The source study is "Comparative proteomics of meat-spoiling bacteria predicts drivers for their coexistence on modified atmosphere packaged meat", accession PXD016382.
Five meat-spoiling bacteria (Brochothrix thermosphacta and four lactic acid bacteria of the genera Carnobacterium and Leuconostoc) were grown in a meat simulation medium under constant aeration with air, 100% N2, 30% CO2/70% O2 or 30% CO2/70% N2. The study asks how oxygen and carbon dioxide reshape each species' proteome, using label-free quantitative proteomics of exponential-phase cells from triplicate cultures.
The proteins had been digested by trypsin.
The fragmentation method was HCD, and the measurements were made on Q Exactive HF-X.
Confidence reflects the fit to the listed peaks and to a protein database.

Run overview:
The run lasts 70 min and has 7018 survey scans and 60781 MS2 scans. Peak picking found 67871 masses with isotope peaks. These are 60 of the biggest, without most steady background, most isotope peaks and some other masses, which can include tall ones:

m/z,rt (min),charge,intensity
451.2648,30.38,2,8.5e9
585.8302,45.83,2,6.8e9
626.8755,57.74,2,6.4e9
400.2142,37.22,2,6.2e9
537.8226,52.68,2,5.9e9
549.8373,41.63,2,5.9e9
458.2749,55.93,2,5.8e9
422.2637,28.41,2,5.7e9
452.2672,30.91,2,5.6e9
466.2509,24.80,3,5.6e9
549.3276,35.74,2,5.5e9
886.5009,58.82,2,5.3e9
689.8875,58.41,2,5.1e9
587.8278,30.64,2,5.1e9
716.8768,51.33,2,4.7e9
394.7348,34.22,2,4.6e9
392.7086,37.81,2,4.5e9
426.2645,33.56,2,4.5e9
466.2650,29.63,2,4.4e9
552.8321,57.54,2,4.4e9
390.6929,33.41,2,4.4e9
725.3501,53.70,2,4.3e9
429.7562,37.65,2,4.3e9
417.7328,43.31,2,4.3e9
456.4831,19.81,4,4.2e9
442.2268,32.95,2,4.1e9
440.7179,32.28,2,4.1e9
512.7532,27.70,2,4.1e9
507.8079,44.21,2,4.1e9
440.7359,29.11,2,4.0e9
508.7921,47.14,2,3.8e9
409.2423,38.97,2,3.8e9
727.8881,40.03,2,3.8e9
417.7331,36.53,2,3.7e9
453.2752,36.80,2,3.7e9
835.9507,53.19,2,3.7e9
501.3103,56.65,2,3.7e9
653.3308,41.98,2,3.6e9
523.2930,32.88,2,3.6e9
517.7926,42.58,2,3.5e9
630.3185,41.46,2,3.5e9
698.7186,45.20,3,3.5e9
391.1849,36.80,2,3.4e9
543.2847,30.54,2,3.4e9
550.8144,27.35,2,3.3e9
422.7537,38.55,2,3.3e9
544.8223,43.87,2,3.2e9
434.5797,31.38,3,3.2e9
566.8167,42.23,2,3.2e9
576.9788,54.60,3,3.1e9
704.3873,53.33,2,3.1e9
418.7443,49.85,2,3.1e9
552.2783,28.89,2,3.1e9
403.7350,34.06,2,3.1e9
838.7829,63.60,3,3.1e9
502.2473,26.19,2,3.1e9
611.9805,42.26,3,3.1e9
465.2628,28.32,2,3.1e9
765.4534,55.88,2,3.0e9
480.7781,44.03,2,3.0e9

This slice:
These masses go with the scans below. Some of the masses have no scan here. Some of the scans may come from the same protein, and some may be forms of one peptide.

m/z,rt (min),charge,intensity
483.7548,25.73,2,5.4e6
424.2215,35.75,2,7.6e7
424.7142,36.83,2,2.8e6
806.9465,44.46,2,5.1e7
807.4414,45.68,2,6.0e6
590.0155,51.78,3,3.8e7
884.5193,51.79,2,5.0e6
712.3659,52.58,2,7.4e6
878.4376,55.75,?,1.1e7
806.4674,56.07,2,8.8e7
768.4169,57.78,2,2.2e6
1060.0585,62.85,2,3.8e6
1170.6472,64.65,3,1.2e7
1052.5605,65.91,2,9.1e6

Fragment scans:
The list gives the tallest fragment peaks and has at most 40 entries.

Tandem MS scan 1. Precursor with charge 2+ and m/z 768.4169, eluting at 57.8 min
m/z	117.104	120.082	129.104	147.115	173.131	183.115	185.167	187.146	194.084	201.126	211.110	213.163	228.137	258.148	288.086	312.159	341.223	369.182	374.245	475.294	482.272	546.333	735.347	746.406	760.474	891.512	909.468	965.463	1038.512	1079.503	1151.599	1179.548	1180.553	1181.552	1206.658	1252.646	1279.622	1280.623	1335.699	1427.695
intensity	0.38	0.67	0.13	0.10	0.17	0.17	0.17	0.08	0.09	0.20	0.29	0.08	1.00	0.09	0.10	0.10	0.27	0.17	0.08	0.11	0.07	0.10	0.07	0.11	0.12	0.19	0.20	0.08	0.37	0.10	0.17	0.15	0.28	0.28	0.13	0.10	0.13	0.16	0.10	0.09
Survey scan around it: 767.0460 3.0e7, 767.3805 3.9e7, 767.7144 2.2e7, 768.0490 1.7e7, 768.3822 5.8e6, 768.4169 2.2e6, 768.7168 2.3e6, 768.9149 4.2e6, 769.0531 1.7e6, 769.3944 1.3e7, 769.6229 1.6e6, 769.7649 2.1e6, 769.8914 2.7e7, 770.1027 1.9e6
Peaks accounted for: 374.245 = y4, 475.294 = y5, 546.333 = y6, 760.474 = y8, 891.512 = y9, 1206.658 = y12, 1335.699 = y13, 201.126 = b2, 183.115 = b2-18, 312.159 = b3-18, 173.131 = a2
Call: VTESDIMTLATGGKI - very likely
Protein: Sugar ABC transporter ATP-binding protein (KII88_04180, A0AB35FYN0)

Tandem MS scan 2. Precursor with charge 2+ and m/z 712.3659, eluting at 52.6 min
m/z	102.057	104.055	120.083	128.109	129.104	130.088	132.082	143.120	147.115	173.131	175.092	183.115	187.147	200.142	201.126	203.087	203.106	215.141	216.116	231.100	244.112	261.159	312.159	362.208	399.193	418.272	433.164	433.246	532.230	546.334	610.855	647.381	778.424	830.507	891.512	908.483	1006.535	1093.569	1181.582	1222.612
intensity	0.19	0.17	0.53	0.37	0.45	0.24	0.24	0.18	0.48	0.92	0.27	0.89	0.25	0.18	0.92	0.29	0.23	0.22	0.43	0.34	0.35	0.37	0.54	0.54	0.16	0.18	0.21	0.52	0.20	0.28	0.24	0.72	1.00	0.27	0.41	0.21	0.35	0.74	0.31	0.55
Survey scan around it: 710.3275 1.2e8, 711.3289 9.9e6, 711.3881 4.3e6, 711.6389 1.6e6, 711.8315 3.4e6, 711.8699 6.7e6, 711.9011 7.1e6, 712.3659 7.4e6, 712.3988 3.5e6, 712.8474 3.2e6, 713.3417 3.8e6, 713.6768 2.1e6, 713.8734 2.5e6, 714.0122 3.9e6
Peaks accounted for: 147.115 = y1, 261.159 = y3, 362.208 = y4, 433.246 = y5, 546.334 = y6, 647.381 = y7, 778.424 = y8, 891.512 = y9, 1006.535 = y10, 1093.569 = y11, 1222.612 = y12, 201.126 = b2, 532.230 = b5, 129.104 = y1-18, 130.088 = y1-17, 183.115 = b2-18, 312.159 = b3-18, 399.193 = b4-18, 173.131 = a2, 187.147 = int. TL-28, 203.106 = int. TE-28, 215.141 = int. TL, 231.100 = int. TE, 433.164 = int. TESD, 102.057 = imm E, 104.055 = imm M
Call: VTESDIMTLATGGK via the M+1 peak - very likely
Protein: Sugar ABC transporter ATP-binding protein (KII88_04180, A0AB35FYN0)

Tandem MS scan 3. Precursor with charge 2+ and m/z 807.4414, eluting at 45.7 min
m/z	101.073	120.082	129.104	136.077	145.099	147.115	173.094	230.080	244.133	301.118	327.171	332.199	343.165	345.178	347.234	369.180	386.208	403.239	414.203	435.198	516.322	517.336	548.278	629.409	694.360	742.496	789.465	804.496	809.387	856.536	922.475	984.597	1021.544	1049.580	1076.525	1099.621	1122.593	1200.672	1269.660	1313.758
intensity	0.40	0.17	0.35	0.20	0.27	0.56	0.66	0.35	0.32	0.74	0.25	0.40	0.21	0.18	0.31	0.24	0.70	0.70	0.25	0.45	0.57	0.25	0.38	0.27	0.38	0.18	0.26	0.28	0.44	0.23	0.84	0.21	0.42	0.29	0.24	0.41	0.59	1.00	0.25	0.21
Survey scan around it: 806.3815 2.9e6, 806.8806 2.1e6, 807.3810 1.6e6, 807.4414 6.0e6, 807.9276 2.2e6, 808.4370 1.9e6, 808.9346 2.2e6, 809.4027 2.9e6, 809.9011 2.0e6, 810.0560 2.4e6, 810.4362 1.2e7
Peaks accounted for: 147.115 = y1, 332.199 = y3, 403.239 = y4, 516.322 = y5, 629.409 = y6, 742.496 = y7, 856.536 = y8, 984.597 = y9, 1099.621 = y10, 1200.672 = y11, 1313.758 = y12, 301.118 = b3, 414.203 = b4, 129.104 = y1-18, 386.208 = y4-17, 343.165 = int. N[Deamidated]NI, 101.073 = imm Q
Call: AN[Deamidated]NITDQNLIIAGQK - likely; ANN[Deamidated]ITDQNLIIAGQK - long shot
Protein: LysM peptidoglycan-binding domain-containing protein (KII88_01495, A0AB35FXA6)

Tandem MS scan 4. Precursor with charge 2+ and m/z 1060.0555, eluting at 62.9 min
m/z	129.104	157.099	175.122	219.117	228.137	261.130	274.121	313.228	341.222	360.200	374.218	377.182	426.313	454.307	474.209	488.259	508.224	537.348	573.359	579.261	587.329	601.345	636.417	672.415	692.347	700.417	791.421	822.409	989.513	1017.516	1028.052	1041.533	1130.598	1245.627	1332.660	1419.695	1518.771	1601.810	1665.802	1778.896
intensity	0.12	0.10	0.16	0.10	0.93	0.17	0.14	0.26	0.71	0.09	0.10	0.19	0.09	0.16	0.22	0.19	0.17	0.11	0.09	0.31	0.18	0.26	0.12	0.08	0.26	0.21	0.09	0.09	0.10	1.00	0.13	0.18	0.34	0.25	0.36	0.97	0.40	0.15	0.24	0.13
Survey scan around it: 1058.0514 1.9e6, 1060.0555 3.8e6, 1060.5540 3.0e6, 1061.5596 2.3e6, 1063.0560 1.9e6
Peaks accounted for: 175.122 = y1, 377.182 = y3, 508.224 = y4, 579.261 = y5, 692.347 = y6, 791.421 = y7, 1017.516 = y9, 1130.598 = y10, 1245.627 = y11, 1332.660 = y12, 1419.695 = y13, 1518.771 = y14, 1665.802 = y15, 1778.896 = y16, 157.099 = b2, 228.137 = b3, 341.222 = b4, 454.307 = b5, 601.345 = b6, 700.417 = b7, 989.513 = b10, 1601.810 = y15-64, 537.348 = b6-64, 636.417 = b7-64, 129.104 = a2, 313.228 = a4, 426.313 = a5, 672.415 = a7, 1028.052 = parent-64^2, 261.130 = int. IM[Oxidation], 360.200 = int. IM[Oxidation]V, 374.218 = int. IIM[Oxidation]
Call: GVAIIM[Oxidation]VSSDLPEVLAMSDR - near certain
Protein: Sugar ABC transporter ATP-binding protein (KII88_04180, A0AB35FYN0)

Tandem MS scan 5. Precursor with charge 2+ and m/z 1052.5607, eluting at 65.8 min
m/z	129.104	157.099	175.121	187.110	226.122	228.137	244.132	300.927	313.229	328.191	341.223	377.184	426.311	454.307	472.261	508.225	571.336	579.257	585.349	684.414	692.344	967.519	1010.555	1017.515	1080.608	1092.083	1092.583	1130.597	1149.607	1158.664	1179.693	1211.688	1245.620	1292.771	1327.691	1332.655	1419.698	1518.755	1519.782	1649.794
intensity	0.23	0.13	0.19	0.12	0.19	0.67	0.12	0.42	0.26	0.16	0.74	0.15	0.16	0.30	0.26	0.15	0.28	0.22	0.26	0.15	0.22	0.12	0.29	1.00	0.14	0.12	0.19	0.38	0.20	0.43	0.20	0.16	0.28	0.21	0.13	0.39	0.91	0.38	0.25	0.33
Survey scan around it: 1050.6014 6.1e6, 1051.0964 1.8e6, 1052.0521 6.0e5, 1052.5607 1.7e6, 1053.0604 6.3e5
Peaks accounted for: 175.121 = y1, 377.184 = y3, 508.225 = y4, 579.257 = y5, 692.344 = y6, 1017.515 = y9, 1130.597 = y10, 1245.620 = y11, 1332.655 = y12, 1419.698 = y13, 1518.755 = y14, 1649.794 = y15, 157.099 = b2, 228.137 = b3, 341.223 = b4, 454.307 = b5, 585.349 = b6, 684.414 = b7, 129.104 = a2, 313.229 = a4, 426.311 = a5, 187.110 = int. VS
Call: GVAIIMVSSDLPEVLAMSDR via the M+1 peak - near certain
Protein: Sugar ABC transporter ATP-binding protein (KII88_04180, A0AB35FYN0)

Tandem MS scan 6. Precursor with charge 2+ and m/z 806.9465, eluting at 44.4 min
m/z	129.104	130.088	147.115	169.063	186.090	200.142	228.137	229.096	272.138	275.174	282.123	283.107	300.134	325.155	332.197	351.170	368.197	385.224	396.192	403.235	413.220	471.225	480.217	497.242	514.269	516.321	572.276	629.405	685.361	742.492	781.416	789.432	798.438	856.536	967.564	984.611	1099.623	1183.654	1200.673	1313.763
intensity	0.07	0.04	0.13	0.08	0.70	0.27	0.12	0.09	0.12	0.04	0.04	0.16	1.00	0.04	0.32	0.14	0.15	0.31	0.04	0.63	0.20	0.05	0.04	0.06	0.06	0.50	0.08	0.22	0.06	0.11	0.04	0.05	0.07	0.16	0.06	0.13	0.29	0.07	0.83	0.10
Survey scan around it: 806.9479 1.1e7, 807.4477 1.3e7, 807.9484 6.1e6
Peaks accounted for: 147.115 = y1, 275.174 = y2, 332.197 = y3, 403.235 = y4, 516.321 = y5, 629.405 = y6, 742.492 = y7, 856.536 = y8, 1099.623 = y10, 1200.673 = y11, 1313.763 = y12, 186.090 = b2, 300.134 = b3, 413.220 = b4, 514.269 = b5, 129.104 = y1-18, 130.088 = y1-17, 385.224 = y4-18, 967.564 = y9-17, 1183.654 = y11-17, 169.063 = b2-17, 282.123 = b3-18, 283.107 = b3-17, 396.192 = b4-17, 497.242 = b5-17, 272.138 = a3, 798.438 = parent-17^2, 200.142 = int. NI-28, 228.137 = int. NI, 229.096 = int. NN, 471.225 = int. DQNL
Call: ANNITDQNLIIAGQK - near certain
Protein: LysM peptidoglycan-binding domain-containing protein (KII88_01495, A0AB35FXA6)

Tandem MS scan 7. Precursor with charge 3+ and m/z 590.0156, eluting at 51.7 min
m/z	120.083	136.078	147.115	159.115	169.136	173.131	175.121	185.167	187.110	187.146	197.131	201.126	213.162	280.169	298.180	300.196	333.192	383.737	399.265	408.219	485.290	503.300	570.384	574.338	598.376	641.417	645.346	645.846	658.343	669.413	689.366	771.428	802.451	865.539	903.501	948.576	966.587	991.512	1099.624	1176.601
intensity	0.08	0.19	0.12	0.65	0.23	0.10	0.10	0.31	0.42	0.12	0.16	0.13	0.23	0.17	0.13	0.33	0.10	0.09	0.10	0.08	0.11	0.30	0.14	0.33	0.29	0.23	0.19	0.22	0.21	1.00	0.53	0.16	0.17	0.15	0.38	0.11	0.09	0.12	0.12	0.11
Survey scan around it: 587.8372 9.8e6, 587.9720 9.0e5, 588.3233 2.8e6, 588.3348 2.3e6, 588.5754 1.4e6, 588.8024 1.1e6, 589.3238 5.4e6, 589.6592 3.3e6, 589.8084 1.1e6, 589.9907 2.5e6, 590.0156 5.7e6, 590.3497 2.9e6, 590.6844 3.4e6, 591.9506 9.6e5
Peaks accounted for: 175.121 = y1, 333.192 = y3, 503.300 = y5, 574.338 = y6, 689.366 = y7, 802.451 = y8, 903.501 = y9, 1099.624 = y11, 485.290 = b5, 598.376 = b6, 669.413 = b7, 383.737 = b8^2, 865.539 = b9, 966.587 = b10, 948.576 = b10-18, 570.384 = a6, 641.417 = a7, 169.136 = int. PV-28, 173.131 = int. SL-28, 197.131 = int. PV, 201.126 = int. SL, 280.169 = int. PVT-18, 298.180 = int. PVT
Call: RASLGLAPVTLDAGLSAR - near certain
Protein: LysM peptidoglycan-binding domain-containing protein (KII88_01495, A0AB35FXA6)

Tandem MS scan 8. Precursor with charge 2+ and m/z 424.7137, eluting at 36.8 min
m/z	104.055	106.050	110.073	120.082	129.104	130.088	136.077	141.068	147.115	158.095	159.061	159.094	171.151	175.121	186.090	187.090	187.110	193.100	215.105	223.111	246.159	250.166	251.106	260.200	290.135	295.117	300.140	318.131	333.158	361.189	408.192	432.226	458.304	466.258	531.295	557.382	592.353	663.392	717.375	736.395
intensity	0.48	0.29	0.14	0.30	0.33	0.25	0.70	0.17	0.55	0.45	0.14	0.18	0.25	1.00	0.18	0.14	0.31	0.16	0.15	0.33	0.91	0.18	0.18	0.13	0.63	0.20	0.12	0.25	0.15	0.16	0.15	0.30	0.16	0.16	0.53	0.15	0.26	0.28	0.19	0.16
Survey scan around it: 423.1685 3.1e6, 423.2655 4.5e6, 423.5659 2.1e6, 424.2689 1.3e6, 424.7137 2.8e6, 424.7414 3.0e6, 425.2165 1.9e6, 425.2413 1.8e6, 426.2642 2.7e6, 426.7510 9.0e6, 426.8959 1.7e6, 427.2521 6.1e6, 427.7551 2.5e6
Peaks accounted for: 175.121 = y1, 246.159 = y2, 361.189 = y3, 432.226 = y4, 531.295 = y5, 717.375 = y6, 318.131 = b2, 158.095 = y1-17, 290.135 = a2, 104.055 = imm M, 159.094 = imm W
Call: MWVAN[Deamidated]AR - near certain
Protein: LysM peptidoglycan-binding domain-containing protein (KII88_01495, A0AB35FXA6)

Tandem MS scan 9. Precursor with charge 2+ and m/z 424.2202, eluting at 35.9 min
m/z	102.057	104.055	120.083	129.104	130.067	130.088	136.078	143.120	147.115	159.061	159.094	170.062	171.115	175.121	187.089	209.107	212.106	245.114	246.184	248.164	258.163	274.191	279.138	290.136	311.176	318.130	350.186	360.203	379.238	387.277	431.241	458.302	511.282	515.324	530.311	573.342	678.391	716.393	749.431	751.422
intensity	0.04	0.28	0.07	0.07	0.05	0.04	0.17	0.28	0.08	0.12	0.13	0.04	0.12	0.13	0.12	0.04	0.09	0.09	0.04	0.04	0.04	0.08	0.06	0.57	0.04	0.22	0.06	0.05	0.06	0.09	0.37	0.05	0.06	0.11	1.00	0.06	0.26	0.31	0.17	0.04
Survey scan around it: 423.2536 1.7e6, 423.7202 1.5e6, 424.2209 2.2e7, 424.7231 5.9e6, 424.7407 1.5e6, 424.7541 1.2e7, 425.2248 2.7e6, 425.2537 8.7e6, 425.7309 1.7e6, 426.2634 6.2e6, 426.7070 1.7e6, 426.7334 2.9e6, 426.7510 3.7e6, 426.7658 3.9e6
Compared with scan 8, this peptide measures about 0.99 Da lighter. The peaks in common include scan 8's b2 and y1. Shifted by that mass: scan 8's y3 to 360.203, y4 to 431.241, y5 to 530.311, y6 to 716.393.
Peaks accounted for: 175.121 = y1, 360.203 = y3, 431.241 = y4, 530.311 = y5, 716.393 = y6, 318.130 = b2, 350.186 = y6-17^2, 290.136 = a2, 104.055 = imm M, 159.094 = imm W
Call: MWVANAR - near certain
Protein: LysM peptidoglycan-binding domain-containing protein (KII88_01495, A0AB35FXA6)
Likely also present: VAYGPLTK, 2+, precursor 424.75. Ions: 147.115 = y1, 171.115 = b2, 248.164 = y2, 458.302 = y4, 515.324 = y5, 678.391 = y6, 749.431 = y7

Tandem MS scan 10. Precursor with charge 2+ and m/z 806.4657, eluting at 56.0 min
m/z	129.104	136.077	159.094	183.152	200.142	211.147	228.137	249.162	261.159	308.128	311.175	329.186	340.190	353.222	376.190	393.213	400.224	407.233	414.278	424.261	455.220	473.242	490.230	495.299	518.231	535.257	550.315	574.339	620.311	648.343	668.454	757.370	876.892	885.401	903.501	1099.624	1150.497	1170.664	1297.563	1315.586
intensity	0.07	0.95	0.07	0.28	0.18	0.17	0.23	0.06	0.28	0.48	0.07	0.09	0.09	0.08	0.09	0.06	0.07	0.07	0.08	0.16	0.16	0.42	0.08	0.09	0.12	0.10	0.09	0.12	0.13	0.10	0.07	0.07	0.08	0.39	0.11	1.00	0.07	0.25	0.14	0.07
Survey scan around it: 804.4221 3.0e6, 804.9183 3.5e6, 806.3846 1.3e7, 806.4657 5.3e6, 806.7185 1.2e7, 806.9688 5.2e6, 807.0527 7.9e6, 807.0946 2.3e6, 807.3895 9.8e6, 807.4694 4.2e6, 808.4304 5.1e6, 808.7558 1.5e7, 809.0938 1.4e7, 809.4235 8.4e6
Against scan 7, this peptide measures about 156.11 Da lighter. Recurring here: that scan's y6, y9 and y11. Moved by the same mass: that scan's b5 to 329.186 (b4 here).
Peaks accounted for: 574.339 = y6, 903.501 = y9, 1099.624 = y11, 550.315 = y11^2, 1170.664 = y12, 329.186 = b4, 393.213 = y8-17^2, 311.175 = b4-18, 424.261 = b5-18, 495.299 = b6-18
Call: ASLGLAPVTLDAGLSAR - very likely
Protein: LysM peptidoglycan-binding domain-containing protein (KII88_01495, A0AB35FXA6)

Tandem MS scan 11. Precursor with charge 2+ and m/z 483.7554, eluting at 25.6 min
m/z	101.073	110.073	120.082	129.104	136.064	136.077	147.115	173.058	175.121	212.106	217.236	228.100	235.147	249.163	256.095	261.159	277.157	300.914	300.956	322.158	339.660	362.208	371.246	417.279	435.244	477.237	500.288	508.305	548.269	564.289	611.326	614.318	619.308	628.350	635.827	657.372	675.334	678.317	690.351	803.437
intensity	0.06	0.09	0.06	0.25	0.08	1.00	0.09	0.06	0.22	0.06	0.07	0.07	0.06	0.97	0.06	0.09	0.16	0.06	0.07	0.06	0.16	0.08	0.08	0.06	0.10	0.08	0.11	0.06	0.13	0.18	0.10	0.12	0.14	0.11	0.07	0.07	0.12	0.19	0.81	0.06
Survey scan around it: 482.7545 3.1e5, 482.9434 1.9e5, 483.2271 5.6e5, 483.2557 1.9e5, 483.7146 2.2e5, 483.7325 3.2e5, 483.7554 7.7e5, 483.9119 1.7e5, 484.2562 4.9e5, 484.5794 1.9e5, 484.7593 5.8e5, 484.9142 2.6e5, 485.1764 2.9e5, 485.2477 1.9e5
Peaks accounted for: 147.115 = y1, 261.159 = y2, 362.208 = y3, 477.237 = y4, 548.269 = y5, 619.308 = y6, 690.351 = y7, 803.437 = y8, 277.157 = b2, 129.104 = y1-18, 249.163 = a2, 136.077 = imm Y
Call: YIAAADTNK - near certain
Protein: LysM peptidoglycan-binding domain-containing protein (KII88_01495, A0AB35FXA6)

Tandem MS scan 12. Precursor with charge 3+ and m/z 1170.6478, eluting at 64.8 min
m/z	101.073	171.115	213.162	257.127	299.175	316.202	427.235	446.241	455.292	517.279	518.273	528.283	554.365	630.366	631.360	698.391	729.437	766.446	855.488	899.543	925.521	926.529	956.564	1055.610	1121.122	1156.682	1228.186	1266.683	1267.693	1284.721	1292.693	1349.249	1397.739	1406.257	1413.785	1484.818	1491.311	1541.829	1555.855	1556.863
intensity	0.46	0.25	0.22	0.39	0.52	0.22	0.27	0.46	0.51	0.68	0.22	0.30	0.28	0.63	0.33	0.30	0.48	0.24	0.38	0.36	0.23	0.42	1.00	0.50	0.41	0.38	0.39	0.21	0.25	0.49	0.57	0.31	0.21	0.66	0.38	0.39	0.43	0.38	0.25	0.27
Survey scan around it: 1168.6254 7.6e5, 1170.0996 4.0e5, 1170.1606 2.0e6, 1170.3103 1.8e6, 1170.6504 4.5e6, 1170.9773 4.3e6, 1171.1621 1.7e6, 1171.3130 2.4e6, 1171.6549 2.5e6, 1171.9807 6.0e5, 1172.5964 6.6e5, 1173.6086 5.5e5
Peaks accounted for: 1121.122 = y21^2, 1228.186 = y23^2, 1292.693 = y24^2, 1349.249 = y25^2, 1406.257 = y26^2, 1491.311 = y28^2, 1541.829 = y29^2, 171.115 = b2, 299.175 = b3, 427.235 = b4, 528.283 = b5, 698.391 = b7, 925.521 = b9, 1555.855 = b15, 1397.739 = y26-17^2, 257.127 = int. AGQ, 101.073 = imm Q, 926.529 = b9 M+1, 1556.863 = b15 M+1
Call: VAQQTGINIETLSSINDLSNHDFVLAGQVLALK via the M+1 peak - likely; VAQQTGINIETLSSVNDLSNHDFLLAGQVLALK via the M+1 peak - long shot

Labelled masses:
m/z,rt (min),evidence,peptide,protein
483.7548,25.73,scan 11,YIAAADTNK,LysM peptidoglycan-binding domain-containing protein (A0AB35FXA6)
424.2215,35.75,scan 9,MWVANAR,LysM peptidoglycan-binding domain-containing protein (A0AB35FXA6)
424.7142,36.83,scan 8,MWVAN[Deamidated]AR,LysM peptidoglycan-binding domain-containing protein (A0AB35FXA6)
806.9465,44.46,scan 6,ANNITDQNLIIAGQK,LysM peptidoglycan-binding domain-containing protein (A0AB35FXA6)
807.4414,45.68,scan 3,AN[Deamidated]NITDQNLIIAGQK (site uncertain),LysM peptidoglycan-binding domain-containing protein (A0AB35FXA6)
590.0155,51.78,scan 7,RASLGLAPVTLDAGLSAR,LysM peptidoglycan-binding domain-containing protein (A0AB35FXA6)
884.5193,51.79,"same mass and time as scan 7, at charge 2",RASLGLAPVTLDAGLSAR,LysM peptidoglycan-binding domain-containing protein (A0AB35FXA6)
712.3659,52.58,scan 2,VTESDIMTLATGGK via the M+1 peak,Sugar ABC transporter ATP-binding protein (A0AB35FYN0)
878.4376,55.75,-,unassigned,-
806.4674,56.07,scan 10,ASLGLAPVTLDAGLSAR,LysM peptidoglycan-binding domain-containing protein (A0AB35FXA6)
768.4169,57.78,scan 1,VTESDIMTLATGGKI,Sugar ABC transporter ATP-binding protein (A0AB35FYN0)
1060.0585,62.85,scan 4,GVAIIM[Oxidation]VSSDLPEVLAMSDR,Sugar ABC transporter ATP-binding protein (A0AB35FYN0)
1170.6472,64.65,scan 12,VAQQTGINIETLSSINDLSNHDFVLAGQVLALK via the M+1 peak (uncertain),-
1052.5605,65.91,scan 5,GVAIIMVSSDLPEVLAMSDR via the M+1 peak,Sugar ABC transporter ATP-binding protein (A0AB35FYN0)

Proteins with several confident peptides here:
- Scans 1, 2, 4 and 5: 3 peptides of Sugar ABC transporter ATP-binding protein (KII88_04180, A0AB35FYN0). These scans cover residues 443-462 and 481-495 of its 495 residues.
- Scans 3, 6, 7, 8, 9, 10 and 11: 5 peptides of LysM peptidoglycan-binding domain-containing protein (KII88_01495, A0AB35FXA6). These scans cover residues 56-70, 207-215, 281-298 and 354-360 of its 382 residues.